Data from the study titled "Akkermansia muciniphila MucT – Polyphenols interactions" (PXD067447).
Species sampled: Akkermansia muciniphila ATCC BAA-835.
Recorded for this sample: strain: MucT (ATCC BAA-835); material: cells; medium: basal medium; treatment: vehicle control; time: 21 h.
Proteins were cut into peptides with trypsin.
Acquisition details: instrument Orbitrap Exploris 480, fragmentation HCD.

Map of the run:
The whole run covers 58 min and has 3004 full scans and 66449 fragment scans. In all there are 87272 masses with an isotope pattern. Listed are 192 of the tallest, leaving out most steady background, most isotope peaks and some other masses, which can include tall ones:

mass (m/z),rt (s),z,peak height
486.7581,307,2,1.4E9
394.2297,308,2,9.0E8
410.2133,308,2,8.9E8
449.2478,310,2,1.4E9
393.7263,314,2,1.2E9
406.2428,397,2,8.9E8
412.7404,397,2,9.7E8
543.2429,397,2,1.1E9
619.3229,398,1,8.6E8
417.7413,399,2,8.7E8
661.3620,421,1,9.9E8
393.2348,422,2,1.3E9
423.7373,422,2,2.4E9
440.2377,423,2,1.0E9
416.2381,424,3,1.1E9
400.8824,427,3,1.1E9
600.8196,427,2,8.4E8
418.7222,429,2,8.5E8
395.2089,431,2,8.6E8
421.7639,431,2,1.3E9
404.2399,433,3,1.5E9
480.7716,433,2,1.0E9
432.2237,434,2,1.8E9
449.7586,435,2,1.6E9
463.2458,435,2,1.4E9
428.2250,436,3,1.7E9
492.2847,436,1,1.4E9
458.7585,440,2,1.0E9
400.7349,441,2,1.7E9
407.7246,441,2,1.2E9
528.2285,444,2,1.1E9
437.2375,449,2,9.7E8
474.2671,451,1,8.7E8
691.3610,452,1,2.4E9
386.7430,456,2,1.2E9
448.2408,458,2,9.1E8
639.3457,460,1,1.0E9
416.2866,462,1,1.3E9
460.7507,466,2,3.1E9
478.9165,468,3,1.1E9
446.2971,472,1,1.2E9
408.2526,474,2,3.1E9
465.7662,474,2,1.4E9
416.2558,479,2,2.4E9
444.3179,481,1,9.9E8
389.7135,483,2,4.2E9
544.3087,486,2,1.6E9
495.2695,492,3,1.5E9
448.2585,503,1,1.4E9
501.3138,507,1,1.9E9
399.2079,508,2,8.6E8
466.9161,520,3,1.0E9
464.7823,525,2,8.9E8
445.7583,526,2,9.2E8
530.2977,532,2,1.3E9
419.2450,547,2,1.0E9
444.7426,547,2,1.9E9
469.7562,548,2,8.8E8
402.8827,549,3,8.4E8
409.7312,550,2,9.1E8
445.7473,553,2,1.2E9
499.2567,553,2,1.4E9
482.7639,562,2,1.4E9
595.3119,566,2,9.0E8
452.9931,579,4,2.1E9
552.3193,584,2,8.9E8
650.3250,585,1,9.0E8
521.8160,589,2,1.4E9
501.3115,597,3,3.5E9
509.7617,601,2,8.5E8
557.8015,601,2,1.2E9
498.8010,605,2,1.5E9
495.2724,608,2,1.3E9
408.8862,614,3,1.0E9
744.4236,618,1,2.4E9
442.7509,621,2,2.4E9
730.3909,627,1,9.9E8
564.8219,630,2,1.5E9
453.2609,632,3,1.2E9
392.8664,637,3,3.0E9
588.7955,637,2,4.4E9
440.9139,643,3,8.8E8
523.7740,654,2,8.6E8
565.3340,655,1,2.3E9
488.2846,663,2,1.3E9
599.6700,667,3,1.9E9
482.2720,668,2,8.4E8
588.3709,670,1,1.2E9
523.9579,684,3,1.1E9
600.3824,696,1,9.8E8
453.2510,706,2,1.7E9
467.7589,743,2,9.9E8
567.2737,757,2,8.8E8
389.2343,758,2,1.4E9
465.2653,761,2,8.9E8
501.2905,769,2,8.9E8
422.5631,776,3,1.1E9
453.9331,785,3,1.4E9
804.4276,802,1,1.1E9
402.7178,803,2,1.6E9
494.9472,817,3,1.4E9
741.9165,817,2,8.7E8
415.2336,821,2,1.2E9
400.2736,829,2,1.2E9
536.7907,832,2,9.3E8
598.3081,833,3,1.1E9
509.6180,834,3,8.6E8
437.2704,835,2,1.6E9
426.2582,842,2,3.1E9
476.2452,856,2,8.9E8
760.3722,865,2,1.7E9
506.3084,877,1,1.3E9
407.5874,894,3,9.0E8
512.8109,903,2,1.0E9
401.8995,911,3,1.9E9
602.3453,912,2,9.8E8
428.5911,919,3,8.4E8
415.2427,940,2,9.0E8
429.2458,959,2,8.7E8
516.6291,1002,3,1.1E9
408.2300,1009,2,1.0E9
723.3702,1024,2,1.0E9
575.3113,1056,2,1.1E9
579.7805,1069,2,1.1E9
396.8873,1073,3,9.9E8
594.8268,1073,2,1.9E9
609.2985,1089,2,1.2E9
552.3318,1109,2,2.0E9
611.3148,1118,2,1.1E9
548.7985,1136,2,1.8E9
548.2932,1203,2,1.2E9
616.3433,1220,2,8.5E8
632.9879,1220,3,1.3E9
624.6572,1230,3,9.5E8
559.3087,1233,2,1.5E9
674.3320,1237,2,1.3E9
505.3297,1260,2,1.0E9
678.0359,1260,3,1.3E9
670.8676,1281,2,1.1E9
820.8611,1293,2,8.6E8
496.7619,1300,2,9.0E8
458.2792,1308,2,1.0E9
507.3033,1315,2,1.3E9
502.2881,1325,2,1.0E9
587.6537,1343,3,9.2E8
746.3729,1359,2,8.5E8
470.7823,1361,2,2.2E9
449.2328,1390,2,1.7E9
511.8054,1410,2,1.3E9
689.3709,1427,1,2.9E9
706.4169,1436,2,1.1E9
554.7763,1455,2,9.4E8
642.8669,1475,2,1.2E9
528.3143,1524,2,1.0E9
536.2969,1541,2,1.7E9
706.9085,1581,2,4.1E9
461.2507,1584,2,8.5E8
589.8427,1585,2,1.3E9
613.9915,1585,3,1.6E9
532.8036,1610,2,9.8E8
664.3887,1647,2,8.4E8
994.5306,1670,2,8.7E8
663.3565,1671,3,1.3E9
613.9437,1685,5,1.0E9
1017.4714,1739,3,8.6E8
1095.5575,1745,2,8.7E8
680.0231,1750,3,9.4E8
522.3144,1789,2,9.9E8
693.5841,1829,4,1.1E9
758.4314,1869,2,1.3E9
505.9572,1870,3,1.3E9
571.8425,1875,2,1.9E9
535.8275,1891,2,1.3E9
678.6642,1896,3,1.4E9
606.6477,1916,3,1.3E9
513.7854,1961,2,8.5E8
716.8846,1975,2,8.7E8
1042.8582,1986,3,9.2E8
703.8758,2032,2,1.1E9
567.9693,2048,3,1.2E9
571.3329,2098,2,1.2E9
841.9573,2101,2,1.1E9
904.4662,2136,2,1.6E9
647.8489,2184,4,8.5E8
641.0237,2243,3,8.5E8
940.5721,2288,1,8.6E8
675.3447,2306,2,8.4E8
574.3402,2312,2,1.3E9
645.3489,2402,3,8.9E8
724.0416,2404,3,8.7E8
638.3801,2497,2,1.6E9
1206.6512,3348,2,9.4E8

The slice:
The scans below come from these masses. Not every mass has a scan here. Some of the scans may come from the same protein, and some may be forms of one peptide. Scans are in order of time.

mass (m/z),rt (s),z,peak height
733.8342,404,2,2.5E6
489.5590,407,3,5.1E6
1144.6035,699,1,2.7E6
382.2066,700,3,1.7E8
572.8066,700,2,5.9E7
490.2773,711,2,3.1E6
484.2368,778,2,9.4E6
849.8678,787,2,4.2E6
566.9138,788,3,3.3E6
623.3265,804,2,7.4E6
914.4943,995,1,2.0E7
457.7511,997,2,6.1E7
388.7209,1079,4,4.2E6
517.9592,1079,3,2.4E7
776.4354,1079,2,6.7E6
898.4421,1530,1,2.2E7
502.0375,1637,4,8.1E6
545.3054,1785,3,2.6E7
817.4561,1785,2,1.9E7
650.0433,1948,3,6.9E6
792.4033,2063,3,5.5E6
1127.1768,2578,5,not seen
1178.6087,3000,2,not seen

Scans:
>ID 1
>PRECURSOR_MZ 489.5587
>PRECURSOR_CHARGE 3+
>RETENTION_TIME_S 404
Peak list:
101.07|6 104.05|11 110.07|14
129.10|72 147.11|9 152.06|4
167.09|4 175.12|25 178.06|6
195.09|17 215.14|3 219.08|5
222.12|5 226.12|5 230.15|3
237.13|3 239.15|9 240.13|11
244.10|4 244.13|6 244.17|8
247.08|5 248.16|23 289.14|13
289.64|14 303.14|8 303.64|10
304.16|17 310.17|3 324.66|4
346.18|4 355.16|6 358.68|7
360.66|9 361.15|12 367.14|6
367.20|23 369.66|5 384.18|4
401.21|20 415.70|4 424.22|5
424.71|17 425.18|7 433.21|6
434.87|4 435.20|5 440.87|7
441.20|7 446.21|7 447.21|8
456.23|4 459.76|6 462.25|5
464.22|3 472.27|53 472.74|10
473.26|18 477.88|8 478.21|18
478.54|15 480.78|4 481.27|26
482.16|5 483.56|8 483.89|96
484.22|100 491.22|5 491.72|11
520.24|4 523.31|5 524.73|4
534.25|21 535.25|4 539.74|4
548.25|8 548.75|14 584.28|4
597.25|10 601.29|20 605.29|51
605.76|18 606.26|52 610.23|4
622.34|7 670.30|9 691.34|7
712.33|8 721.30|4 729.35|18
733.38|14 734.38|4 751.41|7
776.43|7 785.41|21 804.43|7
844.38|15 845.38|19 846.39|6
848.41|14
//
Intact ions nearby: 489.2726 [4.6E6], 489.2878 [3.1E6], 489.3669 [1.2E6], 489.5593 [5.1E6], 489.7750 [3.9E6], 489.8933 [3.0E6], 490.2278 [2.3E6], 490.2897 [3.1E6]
Sequence: QKDGGHDQEAPRE, very high, 99%
Fragment matches: a1 at 101.07, Imm-H at 110.07, b2-H2O at 239.15, b2-NH3 at 240.13, b6-H2O^2 at 303.14, b6-NH3^2 at 303.64, y2 at 304.16, b3-NH3 at 355.16, b7-H2O^2 at 360.66, b7-NH3^2 at 361.15, int(DGGH) at 367.14, b7^2 at 369.66, y3-NH3 at 384.18, y3 at 401.21, b8-NH3^2 at 425.18, precursor-H2O^3 at 483.56, precursor-NH3^3 at 483.89, precursor-NH3^3 isotope at 484.22, y8^2 at 491.22, b10-H2O^2 at 524.73, y10-NH3^2 at 539.74, y10^2 at 548.25, y11-NH3^2 at 597.25, y5 at 601.29, b6-H2O at 605.29, y11^2 at 605.76, b6-NH3 at 606.26, y6-NH3 at 712.33, b7-NH3 at 721.30, y6 at 729.35, y7 at 844.38

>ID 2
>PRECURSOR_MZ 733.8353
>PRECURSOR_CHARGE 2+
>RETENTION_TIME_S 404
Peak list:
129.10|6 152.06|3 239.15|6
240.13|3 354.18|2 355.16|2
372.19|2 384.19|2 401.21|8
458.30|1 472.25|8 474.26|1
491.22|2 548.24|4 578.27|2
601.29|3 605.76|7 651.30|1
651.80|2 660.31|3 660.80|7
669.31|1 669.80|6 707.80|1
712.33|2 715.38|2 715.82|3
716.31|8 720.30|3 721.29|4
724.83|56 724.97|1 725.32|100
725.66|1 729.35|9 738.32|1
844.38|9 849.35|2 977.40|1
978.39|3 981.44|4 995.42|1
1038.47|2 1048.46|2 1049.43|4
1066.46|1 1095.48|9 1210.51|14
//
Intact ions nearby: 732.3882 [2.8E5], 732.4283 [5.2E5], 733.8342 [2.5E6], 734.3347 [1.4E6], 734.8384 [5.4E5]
The same neutral mass as scan 1, in a different charge state and at about the same time. Shared peaks include that scan's y3, y5, y6, y7, y8^2, y10^2 and y11^2.
Sequence: QKDGGHDQEAPRE, very high, 99%
Fragment matches: b2-H2O at 239.15, b2-NH3 at 240.13, b3-H2O at 354.18, b3-NH3 at 355.16, b3 at 372.19, y3-NH3 at 384.19, y3 at 401.21, y4 at 472.25, y8^2 at 491.22, y10^2 at 548.24, y5 at 601.29, y11^2 at 605.76, b12-H2O^2 at 651.30, b12-NH3^2 at 651.80, b12^2 at 660.31, y12-H2O^2 at 660.80, y12^2 at 669.80, y6-NH3 at 712.33, b7-H2O at 720.30, b7-NH3 at 721.29, precursor-H2O^2 at 724.83, precursor-NH3^2 at 725.32, y6 at 729.35, b7 at 738.32, y7 at 844.38, b8-NH3 at 849.35, b9-H2O at 977.40, b9-NH3 at 978.39, y8 at 981.44, b9 at 995.42, y9 at 1038.47, b10-H2O at 1048.46, b10-NH3 at 1049.43, b10 at 1066.46, y10 at 1095.48, y11 at 1210.51

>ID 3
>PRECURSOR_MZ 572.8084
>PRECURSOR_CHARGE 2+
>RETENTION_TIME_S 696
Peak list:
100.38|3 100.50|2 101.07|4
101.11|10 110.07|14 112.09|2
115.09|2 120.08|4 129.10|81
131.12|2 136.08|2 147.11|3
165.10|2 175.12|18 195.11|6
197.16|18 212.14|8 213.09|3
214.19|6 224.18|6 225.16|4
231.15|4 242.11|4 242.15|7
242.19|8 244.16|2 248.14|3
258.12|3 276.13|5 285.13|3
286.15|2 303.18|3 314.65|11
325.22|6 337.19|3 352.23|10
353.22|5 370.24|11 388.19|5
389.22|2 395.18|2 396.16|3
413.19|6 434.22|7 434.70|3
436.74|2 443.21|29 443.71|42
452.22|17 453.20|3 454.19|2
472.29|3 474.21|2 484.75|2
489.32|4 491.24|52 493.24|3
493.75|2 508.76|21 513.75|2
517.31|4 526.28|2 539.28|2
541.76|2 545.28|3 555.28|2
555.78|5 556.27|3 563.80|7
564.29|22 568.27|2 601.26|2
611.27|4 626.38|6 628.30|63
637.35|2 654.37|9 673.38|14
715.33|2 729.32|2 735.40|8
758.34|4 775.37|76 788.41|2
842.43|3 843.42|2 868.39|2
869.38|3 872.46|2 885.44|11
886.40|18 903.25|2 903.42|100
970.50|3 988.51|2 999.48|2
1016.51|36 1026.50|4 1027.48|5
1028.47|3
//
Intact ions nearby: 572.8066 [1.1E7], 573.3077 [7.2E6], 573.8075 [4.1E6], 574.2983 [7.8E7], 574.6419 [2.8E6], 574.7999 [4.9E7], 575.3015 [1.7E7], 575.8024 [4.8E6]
Sequence: KIQFHGMQR, very high, 99%
Fragment matches: Imm-Q at 101.07, a1 at 101.11, Imm-H at 110.07, Imm-R-NH3 at 112.09, Imm-F at 120.08, y1 at 175.12, a2 at 214.19, b2-H2O at 224.18, b2-NH3 at 225.16, int(IQ) at 242.15, b2 at 242.19, int(QF-CO) at 248.14, int(QF) at 276.13, int(FH) at 285.13, y2 at 303.18, y5^2 at 314.65, b3-H2O at 352.23, b3-NH3 at 353.22, b3 at 370.24, y6^2 at 388.19, int(IQF) at 389.22, int(QFH) at 413.19, y3 at 434.22, y7-NH3^2 at 443.71, y7^2 at 452.22, int(HGMQ) at 454.19, y4-NH3 at 474.21, a4 at 489.32, y4 at 491.24, y8^2 at 508.76, b4 at 517.31, int(IQFH) at 526.28, precursor-H2O^2 at 563.80, precursor-NH3^2 at 564.29, y5-NH3 at 611.27, a5 at 626.38, y5 at 628.30, b5-NH3 at 637.35, b5 at 654.37, y6-NH3 at 758.34, y6 at 775.37, b7 at 842.43, y7-NH3 at 886.40, y7 at 903.42, b8 at 970.50, y8-NH3 at 999.48, y8 at 1016.51

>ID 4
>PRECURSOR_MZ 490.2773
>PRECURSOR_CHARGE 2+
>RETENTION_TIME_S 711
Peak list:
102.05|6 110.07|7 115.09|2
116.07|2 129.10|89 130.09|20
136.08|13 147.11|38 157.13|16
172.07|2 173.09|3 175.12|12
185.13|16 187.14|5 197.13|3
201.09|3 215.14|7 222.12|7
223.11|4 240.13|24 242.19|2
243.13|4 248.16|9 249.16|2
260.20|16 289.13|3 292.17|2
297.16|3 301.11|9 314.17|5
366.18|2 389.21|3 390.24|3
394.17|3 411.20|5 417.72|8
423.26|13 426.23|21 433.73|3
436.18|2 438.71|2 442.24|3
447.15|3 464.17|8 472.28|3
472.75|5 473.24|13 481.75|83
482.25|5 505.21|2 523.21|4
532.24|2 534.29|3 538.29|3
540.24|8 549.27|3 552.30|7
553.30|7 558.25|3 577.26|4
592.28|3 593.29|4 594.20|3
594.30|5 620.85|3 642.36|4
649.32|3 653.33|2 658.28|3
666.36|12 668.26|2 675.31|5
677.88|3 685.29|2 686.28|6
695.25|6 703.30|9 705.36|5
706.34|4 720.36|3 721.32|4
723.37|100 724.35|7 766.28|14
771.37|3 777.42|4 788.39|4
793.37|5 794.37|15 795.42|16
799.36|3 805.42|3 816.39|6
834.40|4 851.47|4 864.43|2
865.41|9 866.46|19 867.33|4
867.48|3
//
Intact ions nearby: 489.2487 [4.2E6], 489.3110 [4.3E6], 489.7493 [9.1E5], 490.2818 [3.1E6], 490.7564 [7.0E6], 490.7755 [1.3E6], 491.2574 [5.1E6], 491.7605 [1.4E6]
Sequence: IAELYKDK, very high, 99%
Fragment matches: Imm-E at 102.05, y1-H2O at 129.10, y1-NH3 at 130.09, Imm-Y at 136.08, y1 at 147.11, a2 at 157.13, b2 at 185.13, b3 at 314.17, y6-H2O^2 at 389.21, y3 at 390.24, y7^2 at 433.73, y4 at 553.30, y6 at 795.42, y7 at 866.46
Probably co-isolated: VRADSLYR (2+), giving y1 at 175.12, y4 at 538.29, b6 at 642.36, y5 at 653.33, b7 at 805.42

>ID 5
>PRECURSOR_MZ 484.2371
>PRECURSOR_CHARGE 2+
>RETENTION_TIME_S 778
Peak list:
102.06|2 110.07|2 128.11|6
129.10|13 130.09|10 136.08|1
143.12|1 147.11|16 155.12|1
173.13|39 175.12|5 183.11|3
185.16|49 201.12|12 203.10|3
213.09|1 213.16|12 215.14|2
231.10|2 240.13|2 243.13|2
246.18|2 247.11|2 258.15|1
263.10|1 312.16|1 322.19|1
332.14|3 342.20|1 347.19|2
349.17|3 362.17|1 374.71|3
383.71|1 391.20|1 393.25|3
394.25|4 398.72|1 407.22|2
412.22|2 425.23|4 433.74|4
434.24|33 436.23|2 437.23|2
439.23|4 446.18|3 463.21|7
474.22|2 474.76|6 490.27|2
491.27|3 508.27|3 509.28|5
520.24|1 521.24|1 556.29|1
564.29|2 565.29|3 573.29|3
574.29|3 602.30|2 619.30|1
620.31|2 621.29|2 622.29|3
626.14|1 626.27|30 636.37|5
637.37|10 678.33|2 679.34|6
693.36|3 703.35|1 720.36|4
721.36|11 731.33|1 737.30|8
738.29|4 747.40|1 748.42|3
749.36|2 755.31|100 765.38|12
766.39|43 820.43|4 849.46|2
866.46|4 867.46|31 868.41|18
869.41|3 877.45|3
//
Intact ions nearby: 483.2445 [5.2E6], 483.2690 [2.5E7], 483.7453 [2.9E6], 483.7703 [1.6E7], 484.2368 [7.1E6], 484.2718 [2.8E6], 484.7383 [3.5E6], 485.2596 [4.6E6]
Sequence: VIEYNC[+71.0371]R, high, 90%
Fragment matches: Imm-E at 102.06, Imm-Y at 136.08, y1 at 175.12, a2 at 185.16, b2 at 213.16, y2-NH3 at 332.14, b3 at 342.20, y2 at 349.17, y3-NH3 at 446.18, y3 at 463.21, int(IEYN) at 520.24, b5 at 619.30, y4 at 626.27, y5-H2O at 737.30, y5-NH3 at 738.29, y5 at 755.31, y6 at 868.41

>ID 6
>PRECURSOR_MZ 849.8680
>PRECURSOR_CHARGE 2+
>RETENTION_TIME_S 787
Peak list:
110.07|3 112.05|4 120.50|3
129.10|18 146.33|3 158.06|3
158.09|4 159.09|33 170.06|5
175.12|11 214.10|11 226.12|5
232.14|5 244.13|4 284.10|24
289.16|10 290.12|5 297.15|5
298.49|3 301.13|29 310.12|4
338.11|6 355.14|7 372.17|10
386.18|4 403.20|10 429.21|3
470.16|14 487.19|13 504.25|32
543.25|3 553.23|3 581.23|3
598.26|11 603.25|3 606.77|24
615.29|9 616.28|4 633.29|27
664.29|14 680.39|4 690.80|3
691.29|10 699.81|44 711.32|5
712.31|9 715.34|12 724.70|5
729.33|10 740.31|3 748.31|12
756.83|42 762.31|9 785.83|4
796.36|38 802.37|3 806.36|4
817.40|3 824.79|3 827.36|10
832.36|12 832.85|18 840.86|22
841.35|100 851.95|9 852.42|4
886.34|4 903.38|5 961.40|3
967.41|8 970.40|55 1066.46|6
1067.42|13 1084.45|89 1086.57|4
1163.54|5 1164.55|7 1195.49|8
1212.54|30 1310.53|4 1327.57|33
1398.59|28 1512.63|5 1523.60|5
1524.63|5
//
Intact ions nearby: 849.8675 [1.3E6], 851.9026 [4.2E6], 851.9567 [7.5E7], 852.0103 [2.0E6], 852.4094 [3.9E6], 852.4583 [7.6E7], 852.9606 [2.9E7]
Sequence: WNADKNC[+71.0371]YETNGGR, high, 90%
Fragment matches: y1-NH3 at 158.09, Imm-W at 159.09, y1 at 175.12, y2 at 232.14, int(DK) at 244.13, b2-NH3 at 284.10, y3 at 289.16, b2 at 301.13, b3-NH3 at 355.14, b3 at 372.17, y4-NH3 at 386.18, y4 at 403.20, int(NADK) at 429.21, b4-NH3 at 470.16, b4 at 487.19, y5 at 504.25, b5-NH3 at 598.26, y10^2 at 606.77, b5 at 615.29, y6 at 633.29, y11^2 at 664.29, y12-H2O^2 at 690.80, y12-NH3^2 at 691.29, y12^2 at 699.81, b6-H2O at 711.32, b6-NH3 at 712.31, b6 at 729.33, y13-NH3^2 at 748.31, y13^2 at 756.83, y7 at 796.36, precursor-H2O^2 at 840.86, precursor-NH3^2 at 841.35, b7-NH3 at 886.34, b7 at 903.38, y8 at 970.40, y9-NH3 at 1067.42, y9 at 1084.45, b9 at 1195.49, y10 at 1212.54, y11 at 1327.57, y12 at 1398.59, y13 at 1512.63, b13 at 1524.63

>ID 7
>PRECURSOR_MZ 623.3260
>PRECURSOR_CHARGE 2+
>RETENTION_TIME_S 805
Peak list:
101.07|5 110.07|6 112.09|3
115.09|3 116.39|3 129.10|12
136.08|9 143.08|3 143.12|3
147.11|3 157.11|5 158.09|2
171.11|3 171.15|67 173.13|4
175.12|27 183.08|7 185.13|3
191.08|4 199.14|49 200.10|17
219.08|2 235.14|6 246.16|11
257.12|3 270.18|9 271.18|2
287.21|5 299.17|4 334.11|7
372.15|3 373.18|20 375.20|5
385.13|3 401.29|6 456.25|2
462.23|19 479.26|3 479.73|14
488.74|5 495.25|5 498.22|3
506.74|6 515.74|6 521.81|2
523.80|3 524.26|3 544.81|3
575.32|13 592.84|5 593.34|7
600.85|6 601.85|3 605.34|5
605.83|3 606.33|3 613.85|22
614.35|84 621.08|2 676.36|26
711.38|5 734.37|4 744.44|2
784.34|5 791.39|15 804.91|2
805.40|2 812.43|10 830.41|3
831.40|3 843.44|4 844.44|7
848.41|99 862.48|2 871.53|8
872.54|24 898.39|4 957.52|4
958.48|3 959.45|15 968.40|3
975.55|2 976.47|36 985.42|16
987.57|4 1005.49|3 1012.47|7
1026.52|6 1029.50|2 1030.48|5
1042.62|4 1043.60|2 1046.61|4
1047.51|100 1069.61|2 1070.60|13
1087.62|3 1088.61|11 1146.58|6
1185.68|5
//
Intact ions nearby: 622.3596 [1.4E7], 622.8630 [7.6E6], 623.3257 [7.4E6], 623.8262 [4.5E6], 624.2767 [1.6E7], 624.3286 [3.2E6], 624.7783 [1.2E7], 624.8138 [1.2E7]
Sequence: VVAQGDTLSEAR, very high, 99%
Fragment matches: Imm-Q at 101.07, Imm-R-NH3 at 112.09, int(VA-CO) at 143.12, y1-H2O at 157.11, y1-NH3 at 158.09, int(VA) at 171.11, a2 at 171.15, y1 at 175.12, b2 at 199.14, int(AQ) at 200.10, y2 at 246.16, int(AQG) at 257.12, b3 at 270.18, int(VAQ) at 299.17, int(AQGD) at 372.15, y3 at 375.20, y4 at 462.23, y9-H2O^2 at 479.73, y9^2 at 488.74, y10-NH3^2 at 515.74, y10^2 at 524.26, y5 at 575.32, y6 at 676.36, y7 at 791.39, y8 at 848.41, y9-NH3 at 959.45, y9 at 976.47, y10-H2O at 1029.50, y10-NH3 at 1030.48, y10 at 1047.51, y11 at 1146.58

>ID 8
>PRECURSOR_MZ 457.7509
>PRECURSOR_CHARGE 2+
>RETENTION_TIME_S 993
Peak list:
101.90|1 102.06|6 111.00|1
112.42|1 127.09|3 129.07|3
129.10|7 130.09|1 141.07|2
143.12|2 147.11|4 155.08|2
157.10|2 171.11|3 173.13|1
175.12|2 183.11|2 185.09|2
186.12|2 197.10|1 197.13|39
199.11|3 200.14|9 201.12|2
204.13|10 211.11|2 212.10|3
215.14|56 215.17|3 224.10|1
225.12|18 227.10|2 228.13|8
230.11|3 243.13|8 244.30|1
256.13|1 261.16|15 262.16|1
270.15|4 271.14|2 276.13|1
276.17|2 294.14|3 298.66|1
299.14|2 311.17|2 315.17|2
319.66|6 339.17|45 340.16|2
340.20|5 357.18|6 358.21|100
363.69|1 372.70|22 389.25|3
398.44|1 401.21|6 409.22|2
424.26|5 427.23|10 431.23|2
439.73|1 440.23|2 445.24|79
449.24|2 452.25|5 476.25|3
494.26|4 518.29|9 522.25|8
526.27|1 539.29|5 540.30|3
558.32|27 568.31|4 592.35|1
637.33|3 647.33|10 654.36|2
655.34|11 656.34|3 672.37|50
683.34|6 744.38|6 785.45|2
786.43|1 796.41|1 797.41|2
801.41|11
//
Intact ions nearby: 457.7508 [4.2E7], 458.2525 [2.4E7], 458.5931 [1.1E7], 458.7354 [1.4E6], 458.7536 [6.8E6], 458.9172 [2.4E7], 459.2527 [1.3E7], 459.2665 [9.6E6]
Sequence: ELNLSPGGK, very high, 99%
Fragment matches: a1 at 102.06, int(PG-CO) at 127.09, y1-H2O at 129.10, y1-NH3 at 130.09, y1 at 147.11, int(PG) at 155.08, int(SP-CO) at 157.10, int(LS-CO) at 173.13, int(LS-H2O) at 183.11, int(SP) at 185.09, y2-H2O at 186.12, int(LN-CO) at 200.14, int(LS) at 201.12, y2 at 204.13, int(PGG) at 212.10, a2 at 215.14, b2-H2O at 225.12, int(LN) at 228.13, b2 at 243.13, y3 at 261.16, int(NLS) at 315.17, b3-H2O at 339.17, y4-H2O at 340.20, b3 at 357.18, y4 at 358.21, y5-H2O at 427.23, y5 at 445.24, precursor-NH3^2 at 449.24, b4-H2O at 452.25, b5-H2O at 539.29, y6 at 558.32, y7-NH3 at 655.34, y7 at 672.37, y8 at 785.45
Probably co-isolated: LGPEEITR (2+), giving b2 at 171.11, y1 at 175.12, y2 at 276.17, y4 at 518.29, y5 at 647.33, y6 at 744.38, y7 at 801.41

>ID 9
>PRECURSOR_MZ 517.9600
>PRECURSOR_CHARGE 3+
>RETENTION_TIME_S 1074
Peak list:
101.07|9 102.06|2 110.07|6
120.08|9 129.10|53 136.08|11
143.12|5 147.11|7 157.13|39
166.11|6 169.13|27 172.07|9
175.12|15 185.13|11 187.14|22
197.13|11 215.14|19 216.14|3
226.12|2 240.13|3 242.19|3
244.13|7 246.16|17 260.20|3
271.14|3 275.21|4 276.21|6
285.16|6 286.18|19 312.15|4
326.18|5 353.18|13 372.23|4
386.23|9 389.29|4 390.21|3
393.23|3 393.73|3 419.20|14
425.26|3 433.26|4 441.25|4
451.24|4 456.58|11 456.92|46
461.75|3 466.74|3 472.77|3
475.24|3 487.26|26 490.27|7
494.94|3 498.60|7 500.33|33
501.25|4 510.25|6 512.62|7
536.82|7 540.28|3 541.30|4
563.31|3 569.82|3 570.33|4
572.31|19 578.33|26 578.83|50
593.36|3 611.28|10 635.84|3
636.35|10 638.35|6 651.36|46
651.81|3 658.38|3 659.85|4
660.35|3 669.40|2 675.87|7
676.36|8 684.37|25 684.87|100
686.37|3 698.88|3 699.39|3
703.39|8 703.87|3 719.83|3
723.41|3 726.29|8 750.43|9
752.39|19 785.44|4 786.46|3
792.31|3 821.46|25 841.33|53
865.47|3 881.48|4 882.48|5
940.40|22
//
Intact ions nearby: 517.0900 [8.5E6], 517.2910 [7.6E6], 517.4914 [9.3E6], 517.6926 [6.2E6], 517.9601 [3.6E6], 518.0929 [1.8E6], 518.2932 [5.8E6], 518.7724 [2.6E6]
Sequence: ALPDVRDGLKPSQR, very high, 99%
Fragment matches: Imm-Q at 101.07, a2 at 157.13, y1 at 175.12, b2 at 185.13, y4^2 at 244.13, y3 at 390.21, y7^2 at 393.23, y7^2 isotope at 393.73, y12^3 at 456.58, y4 at 487.26, y10-NH3^2 at 569.82, y10^2 at 578.33, y11^2 at 635.84, y12-NH3^2 at 675.87, y12-NH3^2 isotope at 676.36, y12^2 at 684.37, y8-H2O at 882.48
Probably co-isolated: TLAVPEHLR (2+), giving b2 at 215.14, b3 at 286.18, y3 at 425.26, y5 at 651.36, y6 at 750.43, y7 at 821.46

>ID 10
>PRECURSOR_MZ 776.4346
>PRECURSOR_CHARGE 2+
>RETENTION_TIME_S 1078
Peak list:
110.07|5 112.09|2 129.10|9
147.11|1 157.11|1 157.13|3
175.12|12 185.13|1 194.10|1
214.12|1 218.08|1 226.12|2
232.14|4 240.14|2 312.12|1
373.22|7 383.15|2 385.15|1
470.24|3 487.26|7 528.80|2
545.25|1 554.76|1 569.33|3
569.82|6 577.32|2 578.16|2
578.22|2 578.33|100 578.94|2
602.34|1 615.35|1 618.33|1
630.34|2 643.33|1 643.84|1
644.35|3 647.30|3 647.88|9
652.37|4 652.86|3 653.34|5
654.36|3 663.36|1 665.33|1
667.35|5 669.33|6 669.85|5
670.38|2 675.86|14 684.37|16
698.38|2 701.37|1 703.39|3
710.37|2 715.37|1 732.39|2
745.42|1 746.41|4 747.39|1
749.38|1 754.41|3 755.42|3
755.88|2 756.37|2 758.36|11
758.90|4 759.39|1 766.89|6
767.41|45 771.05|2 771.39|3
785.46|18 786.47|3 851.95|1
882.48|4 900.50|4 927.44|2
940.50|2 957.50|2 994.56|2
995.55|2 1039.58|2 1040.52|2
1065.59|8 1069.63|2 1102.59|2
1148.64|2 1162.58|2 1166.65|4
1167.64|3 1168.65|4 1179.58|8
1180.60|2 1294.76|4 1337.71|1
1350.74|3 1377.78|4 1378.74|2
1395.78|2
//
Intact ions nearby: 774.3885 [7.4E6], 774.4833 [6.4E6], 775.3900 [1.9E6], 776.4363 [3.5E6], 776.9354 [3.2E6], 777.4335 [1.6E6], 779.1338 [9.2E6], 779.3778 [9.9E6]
Same neutral mass as scan 9, at another charge and at about the same time. Shared peaks include scan 9's b2, y1, y4, y10^2 and y12^2.
Sequence: ALPDVRDGLKPSQR, very high, 99%
Fragment matches: Imm-R-NH3 at 112.09, y1-H2O at 157.11, a2 at 157.13, y1 at 175.12, b2 at 185.13, y4-NH3 at 470.24, y4 at 487.26, y9^2 at 528.80, y10-H2O^2 at 569.33, y10-NH3^2 at 569.82, y10^2 at 578.33, y5 at 615.35, b6 at 652.37, y12-NH3^2 at 675.86, y12^2 at 684.37, y13-NH3^2 at 732.39, b7 at 767.41, y7 at 785.46, y8-H2O at 882.48, y8 at 900.50, y9-NH3 at 1039.58, b10 at 1065.59, y12-NH3 at 1350.74

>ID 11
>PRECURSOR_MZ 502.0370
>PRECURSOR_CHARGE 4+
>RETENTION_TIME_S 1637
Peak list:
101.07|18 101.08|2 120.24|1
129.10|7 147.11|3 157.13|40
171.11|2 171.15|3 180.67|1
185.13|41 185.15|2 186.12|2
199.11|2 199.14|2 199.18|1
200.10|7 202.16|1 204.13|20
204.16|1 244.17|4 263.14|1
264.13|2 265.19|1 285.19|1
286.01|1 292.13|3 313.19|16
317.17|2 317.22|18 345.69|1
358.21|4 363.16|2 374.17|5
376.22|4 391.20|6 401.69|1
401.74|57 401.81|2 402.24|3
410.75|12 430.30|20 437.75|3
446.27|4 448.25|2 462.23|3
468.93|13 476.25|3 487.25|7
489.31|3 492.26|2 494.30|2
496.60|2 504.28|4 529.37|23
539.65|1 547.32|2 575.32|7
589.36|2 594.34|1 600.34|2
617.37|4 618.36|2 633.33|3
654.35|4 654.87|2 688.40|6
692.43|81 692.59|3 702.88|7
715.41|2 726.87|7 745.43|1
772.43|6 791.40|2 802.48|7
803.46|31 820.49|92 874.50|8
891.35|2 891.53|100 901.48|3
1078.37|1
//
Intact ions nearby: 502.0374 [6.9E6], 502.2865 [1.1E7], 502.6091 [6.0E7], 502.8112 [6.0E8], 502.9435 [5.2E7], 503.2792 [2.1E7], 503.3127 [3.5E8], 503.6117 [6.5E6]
Sequence: none found
Several fragments fit a peptide of similar m/z: IAQYVLLGK (2+), giving y1 at 147.11, b2 at 185.13, y2 at 204.13, b3 at 313.19, y3 at 317.22, y4 at 430.30, b4 at 476.25, y5 at 529.37, b5 at 575.32, b6 at 688.40, y6 at 692.43, y7 at 820.49, y8 at 891.53

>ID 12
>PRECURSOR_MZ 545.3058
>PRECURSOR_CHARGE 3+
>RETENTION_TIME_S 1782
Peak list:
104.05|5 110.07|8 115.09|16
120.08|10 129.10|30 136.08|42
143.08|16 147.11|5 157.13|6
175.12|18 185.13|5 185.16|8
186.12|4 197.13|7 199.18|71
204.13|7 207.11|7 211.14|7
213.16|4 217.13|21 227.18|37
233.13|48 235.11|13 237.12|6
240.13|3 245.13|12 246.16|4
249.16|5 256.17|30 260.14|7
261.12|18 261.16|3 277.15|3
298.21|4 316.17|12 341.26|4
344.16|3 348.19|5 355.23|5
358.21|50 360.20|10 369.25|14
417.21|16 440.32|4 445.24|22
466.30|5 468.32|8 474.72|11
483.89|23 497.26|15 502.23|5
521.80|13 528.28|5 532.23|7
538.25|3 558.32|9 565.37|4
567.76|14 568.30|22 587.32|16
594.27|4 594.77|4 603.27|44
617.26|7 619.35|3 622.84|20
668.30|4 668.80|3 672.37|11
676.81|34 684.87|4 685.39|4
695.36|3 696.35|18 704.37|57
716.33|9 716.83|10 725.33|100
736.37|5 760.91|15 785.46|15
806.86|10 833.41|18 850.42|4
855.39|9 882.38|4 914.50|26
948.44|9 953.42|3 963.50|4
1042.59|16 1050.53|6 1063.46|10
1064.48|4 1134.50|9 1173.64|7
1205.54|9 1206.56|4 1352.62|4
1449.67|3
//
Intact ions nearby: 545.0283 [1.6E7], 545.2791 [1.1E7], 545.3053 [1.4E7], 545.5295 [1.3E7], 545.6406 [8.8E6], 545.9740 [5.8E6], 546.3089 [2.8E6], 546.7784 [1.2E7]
Relative to scan 8, this peptide measures about 719.41 Da heavier. Recurring here: that scan's y1, y2, y3, y4, y5, y6, y7 and y8.
Sequence: ILYAMKELNLSPGGK, very high, 99%
Fragment matches: Imm-M at 104.05, y1-H2O at 129.10, Imm-Y at 136.08, y1 at 147.11, y2-H2O at 186.12, a2 at 199.18, y2 at 204.13, b2 at 227.18, y3 at 261.16, int(LYA) at 348.19, y4 at 358.21, y5 at 445.24, y10^2 at 521.80, y6 at 558.32, y11^2 at 587.32, y12^2 at 622.84, y7 at 672.37, y13-H2O^2 at 695.36, y13^2 at 704.37, y14^2 at 760.91, y8 at 785.46, y9 at 914.50, y10 at 1042.59, y11 at 1173.64
Probably co-isolated: AALLVPYPFAADDHQAHNAR (4+), giving b2 at 143.08, y1 at 175.12, y2 at 246.16, b3 at 256.17, y3 at 360.20, b4 at 369.25, b5 at 468.32, y4 at 497.26, b6 at 565.37, y5 at 568.30, y6 at 696.35, y7 at 833.41, y8 at 948.44, y9 at 1063.46, y10 at 1134.50, y11 at 1205.54, y13 at 1449.67

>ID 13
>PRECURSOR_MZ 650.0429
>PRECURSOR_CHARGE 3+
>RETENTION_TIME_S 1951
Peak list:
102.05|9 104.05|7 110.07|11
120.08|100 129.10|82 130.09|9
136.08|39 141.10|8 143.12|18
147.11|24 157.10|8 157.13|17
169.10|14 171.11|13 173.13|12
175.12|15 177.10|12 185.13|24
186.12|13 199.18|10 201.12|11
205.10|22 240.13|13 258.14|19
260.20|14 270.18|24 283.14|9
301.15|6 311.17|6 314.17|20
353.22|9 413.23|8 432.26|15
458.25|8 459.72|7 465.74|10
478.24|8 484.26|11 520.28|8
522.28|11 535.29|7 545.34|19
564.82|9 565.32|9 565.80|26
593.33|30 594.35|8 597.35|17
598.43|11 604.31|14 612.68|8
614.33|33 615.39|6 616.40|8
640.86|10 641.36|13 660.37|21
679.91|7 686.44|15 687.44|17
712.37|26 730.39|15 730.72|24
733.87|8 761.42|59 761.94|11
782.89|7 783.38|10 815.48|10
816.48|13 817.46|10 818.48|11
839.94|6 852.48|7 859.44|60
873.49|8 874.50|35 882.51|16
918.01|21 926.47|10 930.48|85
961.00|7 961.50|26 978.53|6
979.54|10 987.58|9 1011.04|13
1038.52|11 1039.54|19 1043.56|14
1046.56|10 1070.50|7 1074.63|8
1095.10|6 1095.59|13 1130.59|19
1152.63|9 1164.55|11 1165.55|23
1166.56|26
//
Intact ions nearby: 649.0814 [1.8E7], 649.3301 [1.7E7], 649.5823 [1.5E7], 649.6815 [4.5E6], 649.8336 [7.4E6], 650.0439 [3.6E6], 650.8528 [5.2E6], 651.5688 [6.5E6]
Against scan 4, the neutral mass is about 968.57 Da heavier. Recurring here: scan 4's b2 and b3. Shifted by that mass, divided by the ion's charge: that scan's y7^2 to 918.01 (y16^2 here).
Sequence: IAELYKDKILTDISGIR, very high, 99%
Fragment matches: Imm-E at 102.05, Imm-Y at 136.08, a2 at 157.13, y1 at 175.12, b2 at 185.13, b3 at 314.17, y4 at 432.26, int(LYKD) at 520.28, int(YKDK) at 535.29, y5 at 545.34, b10^2 at 594.35, y6 at 660.37, y12^2 at 679.91, y7 at 761.42, y15-H2O^2 at 873.49, y8 at 874.50, y15^2 at 882.51, y16^2 at 918.01, y9 at 987.58, b9 at 1074.63
Probably co-isolated: GLSIAFDLATHR (2+), giving b2 at 171.11, b3 at 258.14, y3 at 413.23, y4 at 484.26, y5 at 597.35, y6 at 712.37, y7 at 859.44, y8 at 930.48, y9 at 1043.56, y10 at 1130.59

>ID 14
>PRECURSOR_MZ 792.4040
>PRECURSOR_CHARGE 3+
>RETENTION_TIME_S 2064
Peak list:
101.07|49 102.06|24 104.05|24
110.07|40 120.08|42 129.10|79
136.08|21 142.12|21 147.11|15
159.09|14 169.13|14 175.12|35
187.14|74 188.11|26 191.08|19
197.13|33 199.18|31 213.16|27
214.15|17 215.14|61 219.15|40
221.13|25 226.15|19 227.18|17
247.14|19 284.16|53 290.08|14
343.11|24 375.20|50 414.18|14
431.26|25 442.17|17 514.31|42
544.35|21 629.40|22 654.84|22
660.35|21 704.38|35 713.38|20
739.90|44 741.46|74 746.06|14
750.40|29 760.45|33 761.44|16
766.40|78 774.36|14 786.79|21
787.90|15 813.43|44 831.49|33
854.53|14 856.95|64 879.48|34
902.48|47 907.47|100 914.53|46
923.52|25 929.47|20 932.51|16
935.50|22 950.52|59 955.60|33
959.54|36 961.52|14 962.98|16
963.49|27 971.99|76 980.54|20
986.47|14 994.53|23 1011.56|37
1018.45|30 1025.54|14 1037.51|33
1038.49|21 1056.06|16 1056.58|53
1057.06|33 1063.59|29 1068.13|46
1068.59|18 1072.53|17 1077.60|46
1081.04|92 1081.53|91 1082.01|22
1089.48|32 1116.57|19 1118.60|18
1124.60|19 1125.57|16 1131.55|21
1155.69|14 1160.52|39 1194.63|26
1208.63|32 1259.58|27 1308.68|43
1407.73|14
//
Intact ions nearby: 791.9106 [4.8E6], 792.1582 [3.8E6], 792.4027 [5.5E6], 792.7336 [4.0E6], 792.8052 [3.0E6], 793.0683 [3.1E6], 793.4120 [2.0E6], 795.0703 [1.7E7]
Sequence: LTSMETSFAVNMLAIHDNRPK, very high, 99%
Fragment matches: Imm-E at 102.06, Imm-M at 104.05, Imm-H at 110.07, Imm-F at 120.08, y1-H2O at 129.10, y1 at 147.11, a2 at 187.14, b2-H2O at 197.13, b2 at 215.14, y2-H2O at 226.15, b3-H2O at 284.16, y4 at 514.31, y11^2 at 654.84, y12^2 at 704.38, y13^2 at 739.90, y6 at 766.40, y14^2 at 813.43, y15^2 at 856.95, y7 at 879.48, y16^2 at 907.47, y8-H2O at 932.51, y8 at 950.52, y17-H2O^2 at 962.98, y17-NH3^2 at 963.49, y17^2 at 971.99, y18^2 at 1037.51, y9 at 1063.59, y19^2 at 1081.04, y20^2 at 1131.55, y10 at 1194.63, y11 at 1308.68
Probably co-isolated: FVQMYGDVVLGVQK (2+), giving b2 at 247.14, b3 at 375.20, y4 at 431.26, y5 at 544.35, y9 at 914.53, y10 at 1077.60, y11 at 1208.63

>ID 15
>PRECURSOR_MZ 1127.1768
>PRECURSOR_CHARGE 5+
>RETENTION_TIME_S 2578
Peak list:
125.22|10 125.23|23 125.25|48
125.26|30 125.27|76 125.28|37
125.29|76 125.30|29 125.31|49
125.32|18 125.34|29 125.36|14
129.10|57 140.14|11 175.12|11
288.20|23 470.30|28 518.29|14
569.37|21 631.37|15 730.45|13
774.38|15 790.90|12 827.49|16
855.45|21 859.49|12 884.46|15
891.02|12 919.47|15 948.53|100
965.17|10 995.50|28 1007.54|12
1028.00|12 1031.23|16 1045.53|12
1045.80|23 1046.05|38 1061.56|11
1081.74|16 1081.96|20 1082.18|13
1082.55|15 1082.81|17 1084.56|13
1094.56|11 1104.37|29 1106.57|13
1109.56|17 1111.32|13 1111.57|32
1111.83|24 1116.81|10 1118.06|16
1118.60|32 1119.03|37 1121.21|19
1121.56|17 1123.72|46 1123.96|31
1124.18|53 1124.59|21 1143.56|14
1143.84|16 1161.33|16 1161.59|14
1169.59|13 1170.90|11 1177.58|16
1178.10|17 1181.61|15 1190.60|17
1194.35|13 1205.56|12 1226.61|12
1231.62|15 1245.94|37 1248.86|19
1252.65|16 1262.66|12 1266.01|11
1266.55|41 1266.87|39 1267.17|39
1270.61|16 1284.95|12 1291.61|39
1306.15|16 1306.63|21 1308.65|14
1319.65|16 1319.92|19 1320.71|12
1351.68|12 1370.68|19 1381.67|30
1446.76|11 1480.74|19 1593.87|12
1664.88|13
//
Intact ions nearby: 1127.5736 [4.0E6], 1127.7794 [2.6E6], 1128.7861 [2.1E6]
Sequence: no reliable match

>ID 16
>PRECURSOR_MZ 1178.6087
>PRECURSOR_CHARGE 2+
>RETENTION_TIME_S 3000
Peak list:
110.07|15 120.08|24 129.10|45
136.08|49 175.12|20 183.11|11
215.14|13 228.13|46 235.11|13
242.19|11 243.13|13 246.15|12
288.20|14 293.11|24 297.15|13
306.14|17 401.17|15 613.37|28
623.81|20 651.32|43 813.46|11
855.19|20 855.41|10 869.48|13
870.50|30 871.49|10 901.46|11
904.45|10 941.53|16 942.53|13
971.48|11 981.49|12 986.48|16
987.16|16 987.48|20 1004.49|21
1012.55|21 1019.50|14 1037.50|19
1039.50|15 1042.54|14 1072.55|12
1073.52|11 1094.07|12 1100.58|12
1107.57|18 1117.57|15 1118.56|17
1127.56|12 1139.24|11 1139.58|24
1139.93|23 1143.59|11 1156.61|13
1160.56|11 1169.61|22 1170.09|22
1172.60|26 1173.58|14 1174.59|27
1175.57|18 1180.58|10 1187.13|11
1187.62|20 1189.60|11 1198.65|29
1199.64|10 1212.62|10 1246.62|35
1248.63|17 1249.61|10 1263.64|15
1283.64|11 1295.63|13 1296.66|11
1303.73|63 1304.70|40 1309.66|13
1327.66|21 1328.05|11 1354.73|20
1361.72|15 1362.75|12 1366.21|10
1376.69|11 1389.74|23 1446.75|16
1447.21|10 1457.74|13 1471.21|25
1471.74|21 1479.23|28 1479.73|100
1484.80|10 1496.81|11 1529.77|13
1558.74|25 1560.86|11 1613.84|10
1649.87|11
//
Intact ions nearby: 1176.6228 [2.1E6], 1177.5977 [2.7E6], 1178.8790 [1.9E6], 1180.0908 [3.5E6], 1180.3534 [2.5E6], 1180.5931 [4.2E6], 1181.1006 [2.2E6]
Sequence: no peptide assigned

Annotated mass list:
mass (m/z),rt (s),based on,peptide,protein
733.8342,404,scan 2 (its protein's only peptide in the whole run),QKDGGHDQEAPRE,Uncharacterized protein (B2UNQ6) (rests on one peptide)
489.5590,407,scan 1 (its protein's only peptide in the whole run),QKDGGHDQEAPRE,Uncharacterized protein (B2UNQ6) (rests on one peptide)
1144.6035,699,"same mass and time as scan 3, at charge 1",KIQFHGMQR,purD
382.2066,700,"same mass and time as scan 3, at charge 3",KIQFHGMQR,purD
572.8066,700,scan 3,KIQFHGMQR,purD
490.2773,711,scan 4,IAELYKDK,DNA topoisomerase (ATP-hydrolyzing) (B2URM6)
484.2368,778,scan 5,VIEYNC[+71.0371]R,purD
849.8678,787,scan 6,WNADKNC[+71.0371]YETNGGR,purD
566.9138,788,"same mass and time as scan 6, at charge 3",WNADKNC[+71.0371]YETNGGR,purD
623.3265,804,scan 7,VVAQGDTLSEAR,purD
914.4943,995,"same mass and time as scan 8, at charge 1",ELNLSPGGK,DNA topoisomerase (ATP-hydrolyzing) (B2URM6)
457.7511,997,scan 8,ELNLSPGGK,DNA topoisomerase (ATP-hydrolyzing) (B2URM6)
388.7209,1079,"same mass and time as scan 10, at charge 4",ALPDVRDGLKPSQR,DNA topoisomerase (ATP-hydrolyzing) (B2URM6)
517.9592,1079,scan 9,ALPDVRDGLKPSQR,DNA topoisomerase (ATP-hydrolyzing) (B2URM6)
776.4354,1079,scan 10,ALPDVRDGLKPSQR,DNA topoisomerase (ATP-hydrolyzing) (B2URM6)
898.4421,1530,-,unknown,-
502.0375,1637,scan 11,unknown,-
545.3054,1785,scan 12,ILYAMKELNLSPGGK,DNA topoisomerase (ATP-hydrolyzing) (B2URM6)
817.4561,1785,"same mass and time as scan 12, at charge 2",ILYAMKELNLSPGGK,DNA topoisomerase (ATP-hydrolyzing) (B2URM6)
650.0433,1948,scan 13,IAELYKDKILTDISGIR,DNA topoisomerase (ATP-hydrolyzing) (B2URM6)
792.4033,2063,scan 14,LTSMETSFAVNMLAIHDNRPK,DNA topoisomerase (ATP-hydrolyzing) (B2URM6)
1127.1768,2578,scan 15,unknown,-
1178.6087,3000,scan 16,unknown,-

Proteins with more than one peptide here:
- Scans 3, 5, 6 and 7: 4 peptides of Phosphoribosylamine--glycine ligase (purD, B2UN65). These scans cover residues 278-284, 363-376, 380-391 and 400-408 of its 418 residues.
- Scans 4, 8, 9, 10, 12, 13 and 14: 6 peptides of DNA topoisomerase (ATP-hydrolyzing) (Amuc_1286, B2URM6). These scans cover residues 31-44, 46-60, 274-290 and 319-339 of its 873 residues.